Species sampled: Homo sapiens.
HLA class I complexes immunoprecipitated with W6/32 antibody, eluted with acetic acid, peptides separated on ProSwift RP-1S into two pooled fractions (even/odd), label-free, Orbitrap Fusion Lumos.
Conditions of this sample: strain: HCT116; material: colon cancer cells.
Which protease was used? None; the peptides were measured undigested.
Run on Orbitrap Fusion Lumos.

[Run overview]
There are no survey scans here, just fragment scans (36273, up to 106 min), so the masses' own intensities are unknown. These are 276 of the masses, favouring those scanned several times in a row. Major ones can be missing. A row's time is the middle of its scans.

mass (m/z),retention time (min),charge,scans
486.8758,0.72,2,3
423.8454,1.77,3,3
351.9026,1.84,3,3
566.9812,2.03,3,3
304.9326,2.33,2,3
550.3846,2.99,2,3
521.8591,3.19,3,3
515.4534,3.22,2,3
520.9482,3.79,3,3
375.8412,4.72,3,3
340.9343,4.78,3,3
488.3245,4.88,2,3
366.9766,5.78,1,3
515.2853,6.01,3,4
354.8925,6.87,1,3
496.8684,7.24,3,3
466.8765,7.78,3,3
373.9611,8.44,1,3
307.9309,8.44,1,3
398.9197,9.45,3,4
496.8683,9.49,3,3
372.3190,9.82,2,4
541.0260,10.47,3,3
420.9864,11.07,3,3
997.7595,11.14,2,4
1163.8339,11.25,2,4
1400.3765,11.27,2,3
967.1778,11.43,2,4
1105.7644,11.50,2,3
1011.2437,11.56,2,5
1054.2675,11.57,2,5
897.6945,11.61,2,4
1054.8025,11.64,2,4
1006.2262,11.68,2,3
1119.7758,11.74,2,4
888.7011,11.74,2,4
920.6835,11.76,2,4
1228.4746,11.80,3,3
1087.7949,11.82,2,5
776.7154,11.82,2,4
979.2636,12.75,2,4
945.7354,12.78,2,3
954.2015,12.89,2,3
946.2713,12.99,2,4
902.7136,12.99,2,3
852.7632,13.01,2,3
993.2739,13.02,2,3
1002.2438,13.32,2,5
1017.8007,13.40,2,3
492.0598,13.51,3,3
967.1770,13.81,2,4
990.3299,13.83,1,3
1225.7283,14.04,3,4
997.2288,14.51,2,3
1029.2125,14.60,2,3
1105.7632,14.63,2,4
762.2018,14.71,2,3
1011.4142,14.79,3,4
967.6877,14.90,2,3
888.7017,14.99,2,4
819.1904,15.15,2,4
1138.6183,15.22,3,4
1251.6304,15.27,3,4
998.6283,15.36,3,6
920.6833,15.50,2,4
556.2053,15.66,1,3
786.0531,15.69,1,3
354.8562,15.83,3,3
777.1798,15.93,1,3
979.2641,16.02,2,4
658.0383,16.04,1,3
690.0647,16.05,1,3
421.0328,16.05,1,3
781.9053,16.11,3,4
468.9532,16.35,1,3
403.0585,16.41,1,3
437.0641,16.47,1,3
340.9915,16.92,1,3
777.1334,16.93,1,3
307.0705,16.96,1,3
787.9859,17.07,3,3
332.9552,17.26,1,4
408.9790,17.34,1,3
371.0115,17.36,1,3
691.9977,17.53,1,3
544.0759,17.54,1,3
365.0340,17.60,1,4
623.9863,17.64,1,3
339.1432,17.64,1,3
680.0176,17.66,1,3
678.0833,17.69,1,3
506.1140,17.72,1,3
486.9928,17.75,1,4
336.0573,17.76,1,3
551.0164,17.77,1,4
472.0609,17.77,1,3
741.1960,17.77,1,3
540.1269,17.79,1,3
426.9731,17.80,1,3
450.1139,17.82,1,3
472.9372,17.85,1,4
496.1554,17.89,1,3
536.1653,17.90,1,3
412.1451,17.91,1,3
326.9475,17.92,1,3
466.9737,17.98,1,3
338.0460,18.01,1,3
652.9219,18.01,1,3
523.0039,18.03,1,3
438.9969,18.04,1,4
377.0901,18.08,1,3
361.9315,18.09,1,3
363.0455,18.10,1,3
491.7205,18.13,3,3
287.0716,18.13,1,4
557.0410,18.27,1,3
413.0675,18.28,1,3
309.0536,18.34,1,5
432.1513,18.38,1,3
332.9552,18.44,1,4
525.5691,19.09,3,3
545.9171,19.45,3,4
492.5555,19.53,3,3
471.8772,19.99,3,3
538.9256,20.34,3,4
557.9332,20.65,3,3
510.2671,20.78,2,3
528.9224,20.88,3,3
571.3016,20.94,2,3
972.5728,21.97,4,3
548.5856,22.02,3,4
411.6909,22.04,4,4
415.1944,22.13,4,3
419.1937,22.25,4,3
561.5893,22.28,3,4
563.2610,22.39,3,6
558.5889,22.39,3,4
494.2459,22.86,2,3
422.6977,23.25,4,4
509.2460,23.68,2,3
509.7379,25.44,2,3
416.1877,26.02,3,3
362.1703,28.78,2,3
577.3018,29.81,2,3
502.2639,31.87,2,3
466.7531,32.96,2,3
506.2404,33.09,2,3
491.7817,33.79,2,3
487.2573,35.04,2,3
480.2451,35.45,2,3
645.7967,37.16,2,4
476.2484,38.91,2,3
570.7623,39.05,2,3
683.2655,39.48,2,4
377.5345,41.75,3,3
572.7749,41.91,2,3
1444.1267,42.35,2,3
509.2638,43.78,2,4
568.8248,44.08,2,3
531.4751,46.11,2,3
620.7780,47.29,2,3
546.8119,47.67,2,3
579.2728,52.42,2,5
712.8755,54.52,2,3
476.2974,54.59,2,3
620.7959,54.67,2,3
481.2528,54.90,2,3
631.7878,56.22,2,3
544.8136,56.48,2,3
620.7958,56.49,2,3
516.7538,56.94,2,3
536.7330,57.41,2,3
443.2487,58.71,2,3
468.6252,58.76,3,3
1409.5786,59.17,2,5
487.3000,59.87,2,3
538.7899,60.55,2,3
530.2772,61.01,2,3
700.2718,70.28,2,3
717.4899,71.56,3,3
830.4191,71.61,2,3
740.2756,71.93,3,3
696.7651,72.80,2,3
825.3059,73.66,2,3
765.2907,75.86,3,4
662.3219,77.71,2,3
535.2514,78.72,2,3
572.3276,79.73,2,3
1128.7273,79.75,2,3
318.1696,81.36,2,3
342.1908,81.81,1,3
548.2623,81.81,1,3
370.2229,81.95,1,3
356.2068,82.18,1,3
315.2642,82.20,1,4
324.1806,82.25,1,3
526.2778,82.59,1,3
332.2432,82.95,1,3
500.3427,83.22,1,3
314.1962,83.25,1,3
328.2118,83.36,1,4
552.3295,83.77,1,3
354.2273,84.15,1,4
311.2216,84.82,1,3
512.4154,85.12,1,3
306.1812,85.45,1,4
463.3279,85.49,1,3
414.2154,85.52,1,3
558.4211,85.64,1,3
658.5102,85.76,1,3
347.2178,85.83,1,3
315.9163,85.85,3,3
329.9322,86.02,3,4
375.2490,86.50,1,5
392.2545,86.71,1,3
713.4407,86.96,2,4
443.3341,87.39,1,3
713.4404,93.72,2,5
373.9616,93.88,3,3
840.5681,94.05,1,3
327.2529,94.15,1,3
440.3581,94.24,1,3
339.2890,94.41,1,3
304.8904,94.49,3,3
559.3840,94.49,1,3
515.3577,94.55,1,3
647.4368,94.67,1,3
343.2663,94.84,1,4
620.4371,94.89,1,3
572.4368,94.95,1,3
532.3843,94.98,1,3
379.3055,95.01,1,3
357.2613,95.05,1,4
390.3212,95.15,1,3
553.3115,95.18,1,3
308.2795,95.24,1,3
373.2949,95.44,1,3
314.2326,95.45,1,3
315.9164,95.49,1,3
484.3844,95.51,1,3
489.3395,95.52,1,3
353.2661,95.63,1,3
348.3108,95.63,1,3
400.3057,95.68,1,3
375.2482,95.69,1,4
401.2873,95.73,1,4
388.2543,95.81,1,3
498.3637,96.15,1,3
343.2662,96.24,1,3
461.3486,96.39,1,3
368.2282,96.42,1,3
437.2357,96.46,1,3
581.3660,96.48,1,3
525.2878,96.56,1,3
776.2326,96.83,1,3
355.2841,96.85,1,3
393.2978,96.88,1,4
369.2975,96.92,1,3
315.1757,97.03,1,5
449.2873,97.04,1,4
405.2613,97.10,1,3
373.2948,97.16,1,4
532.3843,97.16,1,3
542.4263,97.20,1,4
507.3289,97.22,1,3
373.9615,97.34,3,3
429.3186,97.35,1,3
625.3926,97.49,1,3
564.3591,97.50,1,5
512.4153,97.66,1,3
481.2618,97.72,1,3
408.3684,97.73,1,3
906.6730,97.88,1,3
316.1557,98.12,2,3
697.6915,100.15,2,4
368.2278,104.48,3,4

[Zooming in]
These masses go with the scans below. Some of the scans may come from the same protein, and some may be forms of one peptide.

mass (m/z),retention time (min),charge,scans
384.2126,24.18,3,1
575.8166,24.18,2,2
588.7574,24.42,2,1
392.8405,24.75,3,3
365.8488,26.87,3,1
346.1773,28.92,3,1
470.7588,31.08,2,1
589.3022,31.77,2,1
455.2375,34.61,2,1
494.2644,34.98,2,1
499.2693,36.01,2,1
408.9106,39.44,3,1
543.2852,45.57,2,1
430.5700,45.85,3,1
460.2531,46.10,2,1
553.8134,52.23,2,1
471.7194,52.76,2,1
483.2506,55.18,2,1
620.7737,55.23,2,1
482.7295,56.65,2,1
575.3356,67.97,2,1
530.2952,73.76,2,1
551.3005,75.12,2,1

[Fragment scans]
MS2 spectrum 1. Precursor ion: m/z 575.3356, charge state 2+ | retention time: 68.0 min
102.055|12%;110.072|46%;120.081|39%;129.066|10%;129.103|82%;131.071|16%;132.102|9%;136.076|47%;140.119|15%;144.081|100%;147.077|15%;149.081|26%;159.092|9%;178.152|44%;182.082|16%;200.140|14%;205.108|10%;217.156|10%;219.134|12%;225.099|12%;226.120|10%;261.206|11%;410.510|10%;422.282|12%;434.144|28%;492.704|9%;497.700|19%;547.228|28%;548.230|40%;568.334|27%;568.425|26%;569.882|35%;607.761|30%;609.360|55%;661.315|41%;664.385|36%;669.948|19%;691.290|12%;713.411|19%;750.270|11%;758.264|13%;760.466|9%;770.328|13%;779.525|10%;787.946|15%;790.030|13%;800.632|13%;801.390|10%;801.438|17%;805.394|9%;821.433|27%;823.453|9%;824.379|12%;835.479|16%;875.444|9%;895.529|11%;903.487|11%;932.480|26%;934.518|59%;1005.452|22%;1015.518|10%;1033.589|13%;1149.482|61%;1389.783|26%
Best match: no peptide assigned

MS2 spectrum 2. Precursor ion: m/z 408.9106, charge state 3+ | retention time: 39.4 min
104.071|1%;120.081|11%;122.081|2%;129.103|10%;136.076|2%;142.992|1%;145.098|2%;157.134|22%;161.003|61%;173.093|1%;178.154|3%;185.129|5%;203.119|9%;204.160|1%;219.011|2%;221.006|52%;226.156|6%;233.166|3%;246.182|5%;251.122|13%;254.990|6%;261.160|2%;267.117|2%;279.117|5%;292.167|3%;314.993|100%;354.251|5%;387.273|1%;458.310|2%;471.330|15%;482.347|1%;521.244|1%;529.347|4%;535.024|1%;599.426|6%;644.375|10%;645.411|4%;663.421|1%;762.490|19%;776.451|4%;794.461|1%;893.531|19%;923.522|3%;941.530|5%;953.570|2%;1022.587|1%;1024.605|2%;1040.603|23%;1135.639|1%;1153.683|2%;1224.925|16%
Best match: ALFMYKPKKV
Posterior probability: 0.99
Source protein: Solute carrier family 35 member B1 (SLC35B1, P78383)
Labelled peaks:
  120.081 immonium F
  136.076 immonium Y
  157.134 a2
  185.129 b2
  246.182 y2
  354.251 int. KPK
  471.330 y4
  482.347 int. KPKK
  599.426 y5
  762.490 y6
  893.531 y7
  1040.603 y8
  1153.683 y9

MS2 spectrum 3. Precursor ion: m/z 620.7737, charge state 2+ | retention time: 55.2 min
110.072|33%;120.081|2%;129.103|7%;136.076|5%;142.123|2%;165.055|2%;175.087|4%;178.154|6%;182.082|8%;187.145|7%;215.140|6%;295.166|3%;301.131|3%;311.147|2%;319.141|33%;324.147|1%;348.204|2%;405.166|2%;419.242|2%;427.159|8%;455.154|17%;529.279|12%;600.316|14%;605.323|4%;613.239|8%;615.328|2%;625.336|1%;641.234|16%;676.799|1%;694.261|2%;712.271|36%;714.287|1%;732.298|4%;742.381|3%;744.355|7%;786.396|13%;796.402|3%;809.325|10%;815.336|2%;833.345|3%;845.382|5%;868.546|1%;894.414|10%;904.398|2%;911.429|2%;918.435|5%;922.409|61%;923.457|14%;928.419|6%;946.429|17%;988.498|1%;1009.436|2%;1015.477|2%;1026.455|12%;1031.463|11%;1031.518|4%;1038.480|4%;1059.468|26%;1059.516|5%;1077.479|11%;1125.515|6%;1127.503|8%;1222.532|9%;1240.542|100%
Best match: DSDHWAPIHY
Posterior probability: 0.99
Source protein: Krev interaction trapped protein 1 (KRIT1, O00522)
Labelled peaks:
  110.072 immonium H
  136.076 immonium Y
  182.082 y1
  301.131 y2-H2O
  319.141 y2
  324.147 int. HW
  348.204 int. PIH
  405.166 b7 2+
  419.242 int. APIH
  427.159 a4
  455.154 b4
  529.279 y4
  600.316 y5
  613.239 a5
  641.234 b5
  694.261 b6-H2O
  712.271 b6
  786.396 y6
  809.325 b7
  894.414 a8
  904.398 b8-H2O
  922.409 b8
  923.457 y7
  1038.480 y8
  1059.468 b9
  1125.515 y9
  1240.542 p

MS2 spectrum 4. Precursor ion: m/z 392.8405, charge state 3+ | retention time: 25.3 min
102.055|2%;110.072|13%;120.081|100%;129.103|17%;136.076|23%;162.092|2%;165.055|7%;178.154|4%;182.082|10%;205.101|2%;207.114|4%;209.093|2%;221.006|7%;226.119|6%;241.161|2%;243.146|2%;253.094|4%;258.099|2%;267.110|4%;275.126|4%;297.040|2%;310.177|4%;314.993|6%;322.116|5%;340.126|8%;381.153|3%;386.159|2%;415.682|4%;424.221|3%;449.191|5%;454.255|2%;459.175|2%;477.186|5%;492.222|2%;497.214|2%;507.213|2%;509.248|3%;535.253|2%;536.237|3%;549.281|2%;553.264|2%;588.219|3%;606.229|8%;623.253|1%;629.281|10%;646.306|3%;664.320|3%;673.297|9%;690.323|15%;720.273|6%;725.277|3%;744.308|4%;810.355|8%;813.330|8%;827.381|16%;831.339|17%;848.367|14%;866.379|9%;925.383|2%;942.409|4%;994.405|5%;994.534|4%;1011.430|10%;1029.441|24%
Best match: FSDHHENKY
Posterior probability: 0.99
Source protein: Short transient receptor potential channel 4-associated protein (TRPC4AP, Q8TEL6)
Labelled peaks:
  102.055 immonium E
  110.072 immonium H
  120.081 immonium F
  136.076 immonium Y
  182.082 y1
  207.114 a2
  243.146 int. NK
  253.094 int. DH
  267.110 int. HE
  275.126 int. HH
  310.177 y2
  322.116 int. SDH-H2O
  340.126 int. SDH
  381.153 int. HEN
  424.221 y3
  477.186 int. SDHH
  509.248 int. HENK
  535.253 y4-H2O
  536.237 y4-NH3
  553.264 y4
  673.297 y5-NH3
  690.323 y5
  810.355 y6-NH3
  827.381 y6
  925.383 y7-NH3
  942.409 y7
  1011.430 y8-H2O
  1029.441 y8

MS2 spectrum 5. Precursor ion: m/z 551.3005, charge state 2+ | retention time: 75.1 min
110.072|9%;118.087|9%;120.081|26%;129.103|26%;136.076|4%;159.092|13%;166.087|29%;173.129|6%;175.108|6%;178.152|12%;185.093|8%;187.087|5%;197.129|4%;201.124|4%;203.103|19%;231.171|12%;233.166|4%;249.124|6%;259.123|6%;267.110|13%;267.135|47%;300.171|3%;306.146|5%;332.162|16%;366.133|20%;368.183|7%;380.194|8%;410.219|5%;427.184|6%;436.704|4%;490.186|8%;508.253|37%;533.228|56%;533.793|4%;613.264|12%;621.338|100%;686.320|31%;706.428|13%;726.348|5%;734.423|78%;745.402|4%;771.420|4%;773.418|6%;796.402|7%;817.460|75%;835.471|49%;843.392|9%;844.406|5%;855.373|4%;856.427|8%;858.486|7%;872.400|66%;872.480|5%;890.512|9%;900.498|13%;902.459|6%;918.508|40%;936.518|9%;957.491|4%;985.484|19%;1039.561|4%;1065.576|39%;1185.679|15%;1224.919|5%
Best match: HELQLLTTF
Posterior probability: 0.99
Source protein: Beta-galactosidase-1-like protein 2 (GLB1L2, Q8IW92)
Labelled peaks:
  110.072 immonium H
  120.081 immonium F
  166.087 y1
  175.108 int. TT-CO
  185.093 int. TT-H2O
  203.103 int. TT
  249.124 y2-H2O
  267.110 b2
  267.135 y2
  368.183 y3
  380.194 b3
  508.253 b4
  621.338 b5
  706.428 a6
  734.423 b6
  817.460 b7-H2O
  835.471 b7
  918.508 b8-H2O
  936.518 b8

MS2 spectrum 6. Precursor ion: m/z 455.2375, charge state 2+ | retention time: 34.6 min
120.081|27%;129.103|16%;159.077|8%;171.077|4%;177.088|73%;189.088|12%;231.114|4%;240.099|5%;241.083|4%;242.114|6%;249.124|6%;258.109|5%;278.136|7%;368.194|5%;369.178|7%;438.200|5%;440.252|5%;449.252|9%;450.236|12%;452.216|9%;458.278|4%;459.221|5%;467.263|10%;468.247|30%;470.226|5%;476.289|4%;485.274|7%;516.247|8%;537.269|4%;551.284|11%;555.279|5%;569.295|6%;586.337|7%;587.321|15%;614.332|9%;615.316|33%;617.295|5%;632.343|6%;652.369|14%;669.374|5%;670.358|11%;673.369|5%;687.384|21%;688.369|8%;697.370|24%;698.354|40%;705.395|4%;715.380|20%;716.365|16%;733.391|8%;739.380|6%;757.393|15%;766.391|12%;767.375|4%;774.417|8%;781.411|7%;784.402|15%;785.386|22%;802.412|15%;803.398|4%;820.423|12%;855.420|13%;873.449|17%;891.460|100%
Best match: QEKVFTSA
Posterior probability: 0.99
Source protein: ATP-dependent DNA helicase DDX31 (DDX31, Q9H8H2)
Labelled peaks:
  120.081 immonium F
  159.077 y2-H2O
  177.088 y2
  240.099 b2-H2O
  241.083 b2-NH3
  258.109 b2
  278.136 y3
  368.194 b3-H2O
  369.178 b3-NH3
  467.263 b4-H2O
  468.247 b4-NH3
  476.289 int. KVFT
  485.274 b4
  614.332 b5-H2O
  615.316 b5-NH3
  632.343 b5
  652.369 y6
  705.395 a6
  715.380 b6-H2O
  716.365 b6-NH3
  733.391 b6
  781.411 y7
  802.412 b7-H2O
  803.398 b7-NH3
  820.423 b7

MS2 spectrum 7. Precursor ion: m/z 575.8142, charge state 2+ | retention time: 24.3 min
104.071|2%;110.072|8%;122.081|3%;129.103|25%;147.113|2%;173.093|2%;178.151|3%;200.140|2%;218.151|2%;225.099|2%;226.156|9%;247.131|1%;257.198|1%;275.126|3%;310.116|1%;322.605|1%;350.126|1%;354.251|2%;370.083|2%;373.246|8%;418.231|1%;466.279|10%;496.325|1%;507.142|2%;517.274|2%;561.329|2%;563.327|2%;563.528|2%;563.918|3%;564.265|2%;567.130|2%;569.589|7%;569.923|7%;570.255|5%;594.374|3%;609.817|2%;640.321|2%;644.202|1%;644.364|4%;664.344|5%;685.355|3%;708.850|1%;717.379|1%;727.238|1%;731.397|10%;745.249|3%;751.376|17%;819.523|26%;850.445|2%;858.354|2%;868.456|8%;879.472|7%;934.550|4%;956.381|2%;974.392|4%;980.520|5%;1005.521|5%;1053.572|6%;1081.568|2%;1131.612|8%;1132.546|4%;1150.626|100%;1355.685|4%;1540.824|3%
Best match: SEDPKKPPRP
Posterior probability: 0.90
Source protein: Testis-expressed protein 2 (TEX2, Q8IWB9)
Labelled peaks:
  466.279 y4
  594.374 y5
  685.355 b6
  819.523 y7
  934.550 y8
  1150.626 p

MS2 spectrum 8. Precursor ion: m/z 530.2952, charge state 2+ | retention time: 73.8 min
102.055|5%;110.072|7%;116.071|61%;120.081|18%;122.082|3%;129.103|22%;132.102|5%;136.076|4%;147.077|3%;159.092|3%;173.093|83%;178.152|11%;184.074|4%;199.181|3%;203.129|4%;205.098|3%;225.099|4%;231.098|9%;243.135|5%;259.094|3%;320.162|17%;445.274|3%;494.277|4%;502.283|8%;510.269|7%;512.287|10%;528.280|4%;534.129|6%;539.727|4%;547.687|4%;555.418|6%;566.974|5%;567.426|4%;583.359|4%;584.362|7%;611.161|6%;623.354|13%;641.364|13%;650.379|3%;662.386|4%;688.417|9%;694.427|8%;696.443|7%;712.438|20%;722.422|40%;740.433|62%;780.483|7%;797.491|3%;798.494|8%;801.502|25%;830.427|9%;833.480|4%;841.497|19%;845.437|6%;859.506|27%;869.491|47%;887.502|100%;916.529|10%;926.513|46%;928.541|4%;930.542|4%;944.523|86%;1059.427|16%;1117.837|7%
Best match: EELRLVFGP
Posterior probability: 0.99
Source protein: ETS-related transcription factor Elf-3 (ELF3, P78545)
Labelled peaks:
  102.055 a1
  116.071 y1
  120.081 immonium F
  173.093 y2
  205.098 int. FG
  231.098 a2
  243.135 int. EL
  259.094 b2
  320.162 y3
  510.269 b4-H2O
  528.280 b4
  623.354 b5-H2O
  641.364 b5
  688.417 y6
  712.438 a6
  722.422 b6-H2O
  740.433 b6
  801.502 y7
  859.506 a7
  869.491 b7-H2O
  887.502 b7
  916.529 a8
  926.513 b8-H2O
  930.542 y8
  944.523 b8

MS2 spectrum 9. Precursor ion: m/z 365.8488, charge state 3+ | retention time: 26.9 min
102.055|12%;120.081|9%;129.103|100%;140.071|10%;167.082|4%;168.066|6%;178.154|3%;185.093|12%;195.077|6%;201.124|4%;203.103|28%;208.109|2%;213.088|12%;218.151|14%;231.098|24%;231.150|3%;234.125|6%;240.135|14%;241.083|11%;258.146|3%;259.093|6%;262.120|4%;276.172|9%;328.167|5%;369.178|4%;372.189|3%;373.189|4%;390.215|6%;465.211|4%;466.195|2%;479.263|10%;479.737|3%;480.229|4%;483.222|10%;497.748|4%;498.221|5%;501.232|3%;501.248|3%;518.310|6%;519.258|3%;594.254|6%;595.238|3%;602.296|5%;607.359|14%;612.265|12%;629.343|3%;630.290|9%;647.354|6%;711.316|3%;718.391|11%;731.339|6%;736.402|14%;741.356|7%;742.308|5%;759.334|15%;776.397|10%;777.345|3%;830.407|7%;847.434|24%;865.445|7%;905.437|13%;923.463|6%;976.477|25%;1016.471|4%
Best match: TEEEKNFKA
Posterior probability: 0.99
Source protein: Large ribosomal subunit protein eL13 (RPL13, P26373)
Labelled peaks:
  102.055 immonium E
  120.081 immonium F
  201.124 y2-NH3
  203.103 a2
  213.088 b2-H2O
  218.151 y2
  231.098 b2
  240.135 y4 2+
  372.189 int. EKN
  390.215 int. KNF
  479.263 y4
  497.748 y8 2+
  501.232 int. EEKN
  518.310 int. KNFK
  519.258 int. EKNF
  607.359 y5
  718.391 y6-H2O
  736.402 y6
  847.434 y7-H2O
  865.445 y7
  976.477 y8-H2O

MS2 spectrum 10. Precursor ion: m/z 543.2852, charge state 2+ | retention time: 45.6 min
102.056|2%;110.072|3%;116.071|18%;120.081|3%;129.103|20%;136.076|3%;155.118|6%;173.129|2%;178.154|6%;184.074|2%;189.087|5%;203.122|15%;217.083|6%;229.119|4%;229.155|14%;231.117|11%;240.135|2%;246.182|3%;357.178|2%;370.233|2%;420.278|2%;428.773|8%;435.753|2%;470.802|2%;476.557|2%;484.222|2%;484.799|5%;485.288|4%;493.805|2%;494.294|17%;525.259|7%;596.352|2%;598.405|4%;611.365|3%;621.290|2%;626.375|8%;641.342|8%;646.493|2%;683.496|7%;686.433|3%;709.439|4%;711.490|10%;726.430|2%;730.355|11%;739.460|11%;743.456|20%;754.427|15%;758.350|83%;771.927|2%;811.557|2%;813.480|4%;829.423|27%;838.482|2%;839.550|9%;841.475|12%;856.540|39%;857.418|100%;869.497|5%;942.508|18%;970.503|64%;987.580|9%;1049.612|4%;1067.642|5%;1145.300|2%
Best match: SEKEFHVLP
Posterior probability: 0.98
Source protein: Protein odr-4 homolog (ODR4, Q5SWX8)
Labelled peaks:
  102.056 immonium E
  110.072 immonium H
  116.071 y1
  120.081 immonium F
  189.087 a2
  217.083 b2
  229.155 y2
  621.290 b5
  730.355 a6
  758.350 b6
  829.423 a7
  857.418 b7
  869.497 y7
  942.508 a8
  970.503 b8
Looks chimeric with: VMLGGRNIKV (2+), giving b2 231.117, y2 246.182, y6 686.433, y7 743.456, b8 841.475, y8 856.540, y9 987.580

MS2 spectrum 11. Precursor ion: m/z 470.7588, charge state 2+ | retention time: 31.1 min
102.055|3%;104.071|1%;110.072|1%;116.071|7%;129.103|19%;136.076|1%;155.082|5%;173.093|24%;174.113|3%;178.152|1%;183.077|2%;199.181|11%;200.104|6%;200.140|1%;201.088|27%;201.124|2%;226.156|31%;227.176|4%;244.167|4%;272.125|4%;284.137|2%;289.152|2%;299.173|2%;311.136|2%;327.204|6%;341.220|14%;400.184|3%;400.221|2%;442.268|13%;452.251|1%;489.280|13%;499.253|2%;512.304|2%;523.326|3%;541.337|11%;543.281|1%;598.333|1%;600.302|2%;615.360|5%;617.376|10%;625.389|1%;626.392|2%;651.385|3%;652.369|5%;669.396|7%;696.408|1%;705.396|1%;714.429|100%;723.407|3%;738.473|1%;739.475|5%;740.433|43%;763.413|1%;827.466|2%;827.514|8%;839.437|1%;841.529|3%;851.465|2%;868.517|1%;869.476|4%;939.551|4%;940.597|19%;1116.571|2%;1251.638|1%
Best match: AEAQVTPKP
Posterior probability: 0.99
Source protein: RecQ-mediated genome instability protein 1 (RMI1, Q9H9A7)
Labelled peaks:
  102.055 immonium E
  116.071 y1
  173.093 a2
  183.077 b2-H2O
  201.088 b2
  226.156 y2-H2O
  244.167 y2
  272.125 b3
  299.173 int. AQV
  327.204 int. TPK
  341.220 y3
  400.184 b4
  400.221 int. AQVT
  442.268 y4
  499.253 b5
  523.326 y5-H2O
  541.337 y5
  600.302 b6
  651.385 y6-H2O
  652.369 y6-NH3
  669.396 y6
  723.407 y7-NH3
  740.433 y7
  851.465 y8-H2O
  869.476 y8

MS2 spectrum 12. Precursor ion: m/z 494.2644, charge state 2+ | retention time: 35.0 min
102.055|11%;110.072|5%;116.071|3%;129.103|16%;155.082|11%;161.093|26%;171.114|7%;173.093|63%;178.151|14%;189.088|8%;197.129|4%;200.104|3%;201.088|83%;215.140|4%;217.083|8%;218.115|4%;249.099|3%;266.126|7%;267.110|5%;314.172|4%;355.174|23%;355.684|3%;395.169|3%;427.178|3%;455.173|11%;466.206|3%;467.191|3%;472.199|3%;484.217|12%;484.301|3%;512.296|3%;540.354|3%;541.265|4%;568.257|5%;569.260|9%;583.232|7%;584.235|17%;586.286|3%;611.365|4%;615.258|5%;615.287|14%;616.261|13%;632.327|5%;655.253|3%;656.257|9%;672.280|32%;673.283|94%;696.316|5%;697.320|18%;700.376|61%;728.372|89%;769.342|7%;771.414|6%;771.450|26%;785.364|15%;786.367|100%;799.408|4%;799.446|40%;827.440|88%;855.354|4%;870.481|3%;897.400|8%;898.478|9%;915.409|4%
Best match: SEGARNIVAA
Posterior probability: 0.98
Source protein: Flavin reductase (NADPH) (BLVRB, P30043)
Labelled peaks:
  102.055 immonium E
  161.093 y2
  189.088 a2
  217.083 b2
  355.684 b7-H2O 2+
  484.217 b5-NH3
  615.287 b6
  700.376 a7
  728.372 b7
  771.450 y8
  799.446 a8
  827.440 b8
  870.481 a9
  898.478 b9

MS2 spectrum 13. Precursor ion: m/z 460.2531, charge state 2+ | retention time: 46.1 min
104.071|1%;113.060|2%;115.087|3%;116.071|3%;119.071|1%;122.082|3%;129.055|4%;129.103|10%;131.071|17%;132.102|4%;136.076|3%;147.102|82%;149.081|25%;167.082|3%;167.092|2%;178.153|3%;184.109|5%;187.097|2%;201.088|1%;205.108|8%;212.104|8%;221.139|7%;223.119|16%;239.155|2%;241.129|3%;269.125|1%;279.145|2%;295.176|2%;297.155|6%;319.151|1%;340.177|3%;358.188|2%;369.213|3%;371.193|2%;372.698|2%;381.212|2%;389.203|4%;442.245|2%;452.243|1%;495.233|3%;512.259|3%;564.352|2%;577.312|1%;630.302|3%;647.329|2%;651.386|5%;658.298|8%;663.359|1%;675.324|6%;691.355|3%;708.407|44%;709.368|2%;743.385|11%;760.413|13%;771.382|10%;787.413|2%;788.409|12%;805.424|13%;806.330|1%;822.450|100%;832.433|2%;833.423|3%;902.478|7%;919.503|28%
Best match: PNGSRYLL
Posterior probability: 0.99
Source protein: DNA damage-binding protein 1 (DDB1, Q16531)
Labelled peaks:
  132.102 y1
  136.076 immonium Y
  184.109 a2
  212.104 b2
  241.129 a3
  269.125 b3
  495.233 b5-NH3
  512.259 b5
  564.352 y4
  647.329 a6
  651.386 y5
  658.298 b6-NH3
  675.324 b6
  708.407 y6
  760.413 a7
  771.382 b7-NH3
  788.409 b7
  805.424 y7-NH3
  822.450 y7
  919.503 p

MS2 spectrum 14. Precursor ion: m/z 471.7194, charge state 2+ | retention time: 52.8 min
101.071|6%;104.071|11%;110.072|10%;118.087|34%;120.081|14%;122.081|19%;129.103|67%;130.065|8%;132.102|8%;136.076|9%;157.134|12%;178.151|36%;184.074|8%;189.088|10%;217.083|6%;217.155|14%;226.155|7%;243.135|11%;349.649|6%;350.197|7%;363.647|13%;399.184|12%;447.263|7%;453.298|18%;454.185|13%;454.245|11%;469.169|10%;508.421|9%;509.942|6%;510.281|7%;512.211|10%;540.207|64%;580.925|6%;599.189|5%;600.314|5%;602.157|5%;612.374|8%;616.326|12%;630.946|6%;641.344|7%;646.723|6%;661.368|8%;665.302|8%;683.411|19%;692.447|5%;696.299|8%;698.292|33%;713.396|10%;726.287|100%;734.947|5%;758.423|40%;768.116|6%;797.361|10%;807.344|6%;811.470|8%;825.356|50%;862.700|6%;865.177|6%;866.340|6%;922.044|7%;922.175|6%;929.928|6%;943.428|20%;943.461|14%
Best match: SEDHAWVV
Posterior probability: 0.98
Source protein: Menin (MEN1, O00255)
Labelled peaks:
  110.072 immonium H
  118.087 y1
  189.088 a2
  217.083 b2
  217.155 y2
  363.647 b6 2+
  469.169 b4
  512.211 a5
  540.207 b5
  698.292 a6
  726.287 b6
  797.361 a7
  807.344 b7-H2O
  825.356 b7

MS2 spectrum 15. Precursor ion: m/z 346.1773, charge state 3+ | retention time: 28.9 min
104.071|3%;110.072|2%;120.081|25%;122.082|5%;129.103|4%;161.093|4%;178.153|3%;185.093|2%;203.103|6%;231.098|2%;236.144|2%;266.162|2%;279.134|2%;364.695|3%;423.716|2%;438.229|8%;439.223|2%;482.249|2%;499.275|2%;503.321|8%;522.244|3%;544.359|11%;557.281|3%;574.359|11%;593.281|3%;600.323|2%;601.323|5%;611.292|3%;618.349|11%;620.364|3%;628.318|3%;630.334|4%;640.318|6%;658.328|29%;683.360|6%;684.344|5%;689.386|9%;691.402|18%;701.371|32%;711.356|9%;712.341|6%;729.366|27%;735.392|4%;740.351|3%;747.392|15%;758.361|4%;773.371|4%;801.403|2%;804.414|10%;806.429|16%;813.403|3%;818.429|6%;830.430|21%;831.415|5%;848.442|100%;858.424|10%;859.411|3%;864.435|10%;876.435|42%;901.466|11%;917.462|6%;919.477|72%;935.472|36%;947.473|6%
Best match: TEDRRAFAA
Posterior probability: 0.99
Source protein: Multifunctional protein CAD (CAD, P27708)
Labelled peaks:
  120.081 immonium F
  161.093 y2
  203.103 a2
  231.098 b2
  499.275 int. DRRA
  557.281 int. EDRR
  630.334 a5
  640.318 b5-H2O
  658.328 b5
  691.402 y6
  701.371 a6
  711.356 b6-H2O
  712.341 b6-NH3
  729.366 b6
  806.429 y7
  848.442 a7
  858.424 b7-H2O
  859.411 b7-NH3
  876.435 b7
  917.462 y8-H2O
  919.477 a8
  935.472 y8
  947.473 b8

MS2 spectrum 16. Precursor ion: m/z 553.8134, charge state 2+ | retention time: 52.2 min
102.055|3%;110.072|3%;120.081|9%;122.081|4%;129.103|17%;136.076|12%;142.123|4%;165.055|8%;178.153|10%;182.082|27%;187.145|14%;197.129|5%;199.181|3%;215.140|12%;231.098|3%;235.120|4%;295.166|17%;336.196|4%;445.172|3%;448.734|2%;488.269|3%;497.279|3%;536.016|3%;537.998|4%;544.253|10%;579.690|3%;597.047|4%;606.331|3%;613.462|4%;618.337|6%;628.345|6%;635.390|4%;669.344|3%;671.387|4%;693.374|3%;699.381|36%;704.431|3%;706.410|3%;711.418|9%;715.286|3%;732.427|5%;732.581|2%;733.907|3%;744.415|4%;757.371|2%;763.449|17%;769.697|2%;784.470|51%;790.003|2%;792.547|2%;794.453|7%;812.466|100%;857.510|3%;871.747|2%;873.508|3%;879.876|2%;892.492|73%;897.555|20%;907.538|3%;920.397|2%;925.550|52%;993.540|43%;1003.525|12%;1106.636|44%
Best match: LTEQRALLY
Posterior probability: 0.99
Source protein: Tectonin beta-propeller repeat-containing protein 2 (TECPR2, O15040)
Labelled peaks:
  102.055 immonium E
  136.076 immonium Y
  182.082 y1
  187.145 a2
  197.129 b2-H2O
  215.140 b2
  231.098 int. TE
  295.166 y2
  488.269 y8-H2O 2+
  628.345 b5
  635.390 y5
  671.387 a6
  699.381 b6
  763.449 y6
  784.470 a7
  794.453 b7-H2O
  812.466 b7
  892.492 y7
  897.555 a8
  907.538 b8-H2O
  925.550 b8
  993.540 y8

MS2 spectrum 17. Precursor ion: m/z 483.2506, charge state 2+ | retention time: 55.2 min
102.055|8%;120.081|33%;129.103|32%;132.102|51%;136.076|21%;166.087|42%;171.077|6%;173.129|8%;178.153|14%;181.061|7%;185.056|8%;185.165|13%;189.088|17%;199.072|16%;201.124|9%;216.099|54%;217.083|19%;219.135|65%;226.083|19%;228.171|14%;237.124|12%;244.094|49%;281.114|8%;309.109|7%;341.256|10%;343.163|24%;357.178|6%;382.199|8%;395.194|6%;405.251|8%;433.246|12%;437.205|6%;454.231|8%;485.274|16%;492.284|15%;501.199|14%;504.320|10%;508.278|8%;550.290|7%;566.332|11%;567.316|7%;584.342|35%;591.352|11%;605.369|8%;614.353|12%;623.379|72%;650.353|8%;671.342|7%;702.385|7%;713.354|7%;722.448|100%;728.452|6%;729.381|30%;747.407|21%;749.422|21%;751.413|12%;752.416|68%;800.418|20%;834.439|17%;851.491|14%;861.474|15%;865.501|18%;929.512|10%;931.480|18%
Best match: SEVKGLDAF
Posterior probability: 0.99
Source protein: Tetratricopeptide repeat protein 27 (TTC27, Q6P3X3)
Labelled peaks:
  102.055 immonium E
  120.081 immonium F
  166.087 y1
  189.088 a2
  199.072 b2-H2O
  217.083 b2
  237.124 y2
  614.353 b6
  650.353 y6
  729.381 b7
  749.422 y7
  800.418 b8
Looks chimeric with: NEVKIYSL (2+), giving y1 132.102, y2 219.135, b2 244.094, b3 343.163, y3 382.199, b5 584.342, y5 623.379, y6 722.448, b6 747.407, b7 834.439, y7 851.491

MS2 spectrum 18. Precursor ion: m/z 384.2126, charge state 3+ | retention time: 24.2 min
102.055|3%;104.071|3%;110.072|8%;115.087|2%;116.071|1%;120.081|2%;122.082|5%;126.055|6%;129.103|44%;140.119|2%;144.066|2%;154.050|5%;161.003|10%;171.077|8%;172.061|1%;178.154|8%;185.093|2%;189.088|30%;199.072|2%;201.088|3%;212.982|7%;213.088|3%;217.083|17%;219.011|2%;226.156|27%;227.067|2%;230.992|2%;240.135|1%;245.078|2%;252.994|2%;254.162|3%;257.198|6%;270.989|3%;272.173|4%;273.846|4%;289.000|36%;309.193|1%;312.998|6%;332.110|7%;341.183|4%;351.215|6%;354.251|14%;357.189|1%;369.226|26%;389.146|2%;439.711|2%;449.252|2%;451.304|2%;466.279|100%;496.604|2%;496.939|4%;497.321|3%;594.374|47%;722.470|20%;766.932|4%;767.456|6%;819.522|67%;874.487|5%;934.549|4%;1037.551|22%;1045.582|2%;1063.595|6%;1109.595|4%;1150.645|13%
The same neutral mass as scan 7, at another charge and at about the same time. Shared peaks include that scan's y4, y5, y7 and y8.
Best match: SEDPKKPPRP
Posterior probability: 0.99
Source protein: Testis-expressed protein 2 (TEX2, Q8IWB9)
Labelled peaks:
  102.055 immonium E
  116.071 y1
  185.093 int. DP-CO
  189.088 a2
  199.072 b2-H2O
  213.088 int. DP
  217.083 b2
  226.156 int. PK
  227.067 int. ED-H2O
  245.078 int. ED
  254.162 y2-H2O
  257.198 int. KK
  272.173 y2
  273.846 y7 3+
  332.110 b3
  341.183 int. DPK
  351.215 y3-H2O
  354.251 int. PKK
  369.226 y3
  449.252 y4-NH3
  451.304 int. PKKP
  466.279 y4
  594.374 y5
  722.470 y6
  819.522 y7
  934.549 y8
  1045.582 y9-H2O
  1063.595 y9

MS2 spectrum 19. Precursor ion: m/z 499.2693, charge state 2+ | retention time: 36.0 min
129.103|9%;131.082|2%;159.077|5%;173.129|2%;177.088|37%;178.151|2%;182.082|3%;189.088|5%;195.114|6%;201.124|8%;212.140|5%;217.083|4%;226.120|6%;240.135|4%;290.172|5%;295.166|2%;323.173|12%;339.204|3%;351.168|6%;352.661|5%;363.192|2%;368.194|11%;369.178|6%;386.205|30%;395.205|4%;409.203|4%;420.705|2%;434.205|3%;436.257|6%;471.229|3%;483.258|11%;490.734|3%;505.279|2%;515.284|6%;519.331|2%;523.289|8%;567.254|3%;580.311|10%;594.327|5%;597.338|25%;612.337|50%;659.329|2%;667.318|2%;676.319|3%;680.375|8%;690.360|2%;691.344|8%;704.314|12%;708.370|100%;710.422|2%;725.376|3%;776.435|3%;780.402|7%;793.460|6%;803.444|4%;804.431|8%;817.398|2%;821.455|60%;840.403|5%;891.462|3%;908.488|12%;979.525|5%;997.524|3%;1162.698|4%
Best match: KEQPPQLSA
Posterior probability: 0.99
Source protein: Protein phosphatase 1 regulatory subunit 37 (PPP1R37, O75864)
Labelled peaks:
  159.077 y2-H2O
  173.129 int. LS-CO
  177.088 y2
  195.114 int. PP
  201.124 int. LS
  226.120 int. QP
  240.135 b2-H2O
  290.172 y3
  323.173 int. QPP
  339.204 int. PQL
  368.194 b3-H2O
  369.178 b3-NH3
  386.205 b3
  436.257 int. PPQL
  483.258 b4
  515.284 y5
  523.289 int. PPQLS
  580.311 b5
  594.327 y6-H2O
  612.337 y6
  680.375 a6
  690.360 b6-H2O
  691.344 b6-NH3
  708.370 b6
  793.460 a7
  803.444 b7-H2O
  804.431 b7-NH3
  821.455 b7
  891.462 b8-NH3
  908.488 b8

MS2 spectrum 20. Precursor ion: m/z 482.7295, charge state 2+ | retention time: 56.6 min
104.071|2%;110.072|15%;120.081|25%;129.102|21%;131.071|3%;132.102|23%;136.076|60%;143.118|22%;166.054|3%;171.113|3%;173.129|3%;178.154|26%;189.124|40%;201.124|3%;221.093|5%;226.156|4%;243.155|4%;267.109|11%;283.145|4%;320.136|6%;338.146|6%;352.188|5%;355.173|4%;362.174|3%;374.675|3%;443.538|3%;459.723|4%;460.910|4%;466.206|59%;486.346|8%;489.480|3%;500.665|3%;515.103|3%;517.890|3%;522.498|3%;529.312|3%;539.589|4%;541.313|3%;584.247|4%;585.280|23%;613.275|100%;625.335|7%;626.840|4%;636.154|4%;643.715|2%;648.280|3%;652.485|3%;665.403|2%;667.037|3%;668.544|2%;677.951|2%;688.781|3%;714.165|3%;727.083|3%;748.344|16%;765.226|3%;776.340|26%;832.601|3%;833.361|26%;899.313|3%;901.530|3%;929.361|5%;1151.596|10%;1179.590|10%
Best match: HEAQFYGL
Posterior probability: 0.99
Source protein: SH3KBP1-binding protein 1 (SHKBP1, Q8TBC3)
Labelled peaks:
  110.072 immonium H
  120.081 immonium F
  132.102 y1
  136.076 immonium Y
  171.113 y2-H2O
  189.124 y2
  221.093 int. YG
  267.109 b2
  320.136 b3-H2O
  338.146 b3
  352.188 y3
  466.206 b4
  585.280 a5
  613.275 b5
  748.344 a6
  776.340 b6
  833.361 b7

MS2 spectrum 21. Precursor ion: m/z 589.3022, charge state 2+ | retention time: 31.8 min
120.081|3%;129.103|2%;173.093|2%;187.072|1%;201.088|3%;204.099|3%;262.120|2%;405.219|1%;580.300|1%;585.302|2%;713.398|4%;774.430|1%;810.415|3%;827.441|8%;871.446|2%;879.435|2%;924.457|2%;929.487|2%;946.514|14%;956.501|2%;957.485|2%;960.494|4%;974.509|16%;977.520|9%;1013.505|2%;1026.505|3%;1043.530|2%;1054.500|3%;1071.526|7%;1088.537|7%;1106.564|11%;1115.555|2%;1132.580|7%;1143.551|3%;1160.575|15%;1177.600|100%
Best match: AEIRDKNFNA
Posterior probability: 0.99
Source protein: Vacuolar protein sorting-associated protein 33A (VPS33A, Q96AX1)
Labelled peaks:
  120.081 immonium F
  173.093 a2
  187.072 y2-NH3
  201.088 b2
  204.099 y2
  405.219 b7-H2O 2+
  580.300 p-H2O 2+
  585.302 b5
  713.398 b6
  810.415 b7-NH3
  827.441 b7
  946.514 a8
  956.501 b8-H2O
  957.485 b8-NH3
  960.494 y8-NH3
  974.509 b8
  977.520 y8
  1071.526 b9-NH3
  1106.564 y9
  1177.600 p

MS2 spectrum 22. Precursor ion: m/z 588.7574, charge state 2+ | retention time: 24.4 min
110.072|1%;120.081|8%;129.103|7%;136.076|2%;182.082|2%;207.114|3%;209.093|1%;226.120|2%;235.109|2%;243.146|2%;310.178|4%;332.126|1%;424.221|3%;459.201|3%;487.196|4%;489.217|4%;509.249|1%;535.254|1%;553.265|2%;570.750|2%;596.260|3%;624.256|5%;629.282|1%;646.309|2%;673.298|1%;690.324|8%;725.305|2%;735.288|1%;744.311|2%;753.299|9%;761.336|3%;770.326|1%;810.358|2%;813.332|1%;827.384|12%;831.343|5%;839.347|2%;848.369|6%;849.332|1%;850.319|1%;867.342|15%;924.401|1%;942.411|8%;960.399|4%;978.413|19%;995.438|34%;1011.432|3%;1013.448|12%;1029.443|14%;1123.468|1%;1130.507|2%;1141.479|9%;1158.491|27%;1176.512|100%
The same neutral mass as scan 4, in a different charge state. Shared peaks include that scan's y1, y2, y3, y4, y5, y6, y7 and y8.
Best match: FSDHHENKY
Posterior probability: 0.99
Source protein: Short transient receptor potential channel 4-associated protein (TRPC4AP, Q8TEL6)
Labelled peaks:
  110.072 immonium H
  120.081 immonium F
  136.076 immonium Y
  182.082 y1
  207.114 a2
  235.109 b2
  243.146 int. NK
  310.178 y2
  332.126 b3-H2O
  424.221 y3
  459.201 a4
  487.196 b4
  489.217 b8-H2O 2+
  509.249 int. HENK
  535.254 y4-H2O
  553.265 y4
  596.260 a5
  624.256 b5
  673.298 y5-NH3
  690.324 y5
  725.305 a6
  735.288 b6-H2O
  753.299 b6
  810.358 y6-NH3
  827.384 y6
  839.347 a7
  849.332 b7-H2O
  850.319 b7-NH3
  867.342 b7
  924.401 y7-H2O
  942.411 y7
  978.413 b8-NH3
  995.438 b8
  1011.432 y8-H2O
  1029.443 y8
  1176.512 p

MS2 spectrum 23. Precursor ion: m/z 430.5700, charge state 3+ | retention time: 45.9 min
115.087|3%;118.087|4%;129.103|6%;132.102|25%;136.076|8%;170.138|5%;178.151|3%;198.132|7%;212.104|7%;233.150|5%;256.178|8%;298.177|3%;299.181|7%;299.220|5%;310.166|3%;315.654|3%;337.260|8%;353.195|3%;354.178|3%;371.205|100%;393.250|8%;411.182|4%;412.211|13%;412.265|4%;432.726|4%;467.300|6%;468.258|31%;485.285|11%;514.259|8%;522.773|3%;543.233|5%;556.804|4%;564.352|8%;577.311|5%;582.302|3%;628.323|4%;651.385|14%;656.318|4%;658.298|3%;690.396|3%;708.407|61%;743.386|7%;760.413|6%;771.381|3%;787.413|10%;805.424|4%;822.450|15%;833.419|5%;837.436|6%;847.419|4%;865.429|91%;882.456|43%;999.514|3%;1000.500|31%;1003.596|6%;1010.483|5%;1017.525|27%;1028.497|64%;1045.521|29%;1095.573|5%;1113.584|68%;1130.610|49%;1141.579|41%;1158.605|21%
Compared with scan 13, this peptide measures about 370.20 Da heavier. Shared peaks include that scan's y1, y4, y5, y6 and y7. Moved by the same mass: that scan's b2 to 582.302 (b5 here), b5 to 882.456 (b8 here), b6 to 1045.521 (b9 here), b7 to 1158.605 (b10 here).
Best match: RVDPNGSRYLL
Posterior probability: 0.99
Source protein: DNA damage-binding protein 1 (DDB1, Q16531)
Labelled peaks:
  132.102 y1
  136.076 immonium Y
  212.104 int. PN
  256.178 b2
  353.195 b3-H2O
  354.178 b3-NH3
  371.205 b3
  432.726 b8-H2O 2+
  468.258 b4
  514.259 b9-H2O 2+
  564.352 y4
  582.302 b5
  651.385 y5
  690.396 y6-H2O
  708.407 y6
  805.424 y7-NH3
  822.450 y7
  865.429 b8-NH3
  882.456 b8
  1017.525 a9
  1028.497 b9-NH3
  1045.521 b9
  1130.610 a10
  1141.579 b10-NH3
  1158.605 b10

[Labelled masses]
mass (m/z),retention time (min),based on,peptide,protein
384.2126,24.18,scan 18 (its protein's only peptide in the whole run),SEDPKKPPRP,TEX2 (rests on one peptide)
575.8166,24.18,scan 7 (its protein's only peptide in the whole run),SEDPKKPPRP,TEX2 (rests on one peptide)
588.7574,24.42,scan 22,FSDHHENKY,TRPC4AP
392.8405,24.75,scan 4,FSDHHENKY,TRPC4AP
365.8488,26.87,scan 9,TEEEKNFKA,RPL13
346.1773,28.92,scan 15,TEDRRAFAA,CAD
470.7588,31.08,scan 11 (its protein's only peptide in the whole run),AEAQVTPKP,RMI1 (rests on one peptide)
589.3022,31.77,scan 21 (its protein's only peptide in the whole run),AEIRDKNFNA,VPS33A (rests on one peptide)
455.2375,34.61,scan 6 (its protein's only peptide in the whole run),QEKVFTSA,DDX31 (rests on one peptide)
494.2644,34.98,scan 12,SEGARNIVAA,BLVRB
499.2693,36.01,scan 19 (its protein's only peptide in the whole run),KEQPPQLSA,PPP1R37 (rests on one peptide)
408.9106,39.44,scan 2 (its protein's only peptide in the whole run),ALFMYKPKKV,SLC35B1 (rests on one peptide)
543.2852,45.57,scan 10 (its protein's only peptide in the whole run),SEKEFHVLP,ODR4 (rests on one peptide)
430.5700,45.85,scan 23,RVDPNGSRYLL,DDB1
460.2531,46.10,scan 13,PNGSRYLL,DDB1
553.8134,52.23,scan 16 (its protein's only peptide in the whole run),LTEQRALLY,TECPR2 (rests on one peptide)
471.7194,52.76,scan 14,SEDHAWVV,MEN1
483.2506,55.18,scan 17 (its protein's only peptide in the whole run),SEVKGLDAF,TTC27 (rests on one peptide)
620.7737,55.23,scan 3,DSDHWAPIHY,KRIT1
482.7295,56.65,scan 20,HEAQFYGL,SHKBP1
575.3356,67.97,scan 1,unknown,-
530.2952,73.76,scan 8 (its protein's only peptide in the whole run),EELRLVFGP,ELF3 (rests on one peptide)
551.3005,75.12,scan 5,HELQLLTTF,GLB1L2

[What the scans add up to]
- Scans 13 and 23: 2 peptides of DNA damage-binding protein 1 (DDB1, Q16531). These scans cover residues 263-273 of its 1140 residues.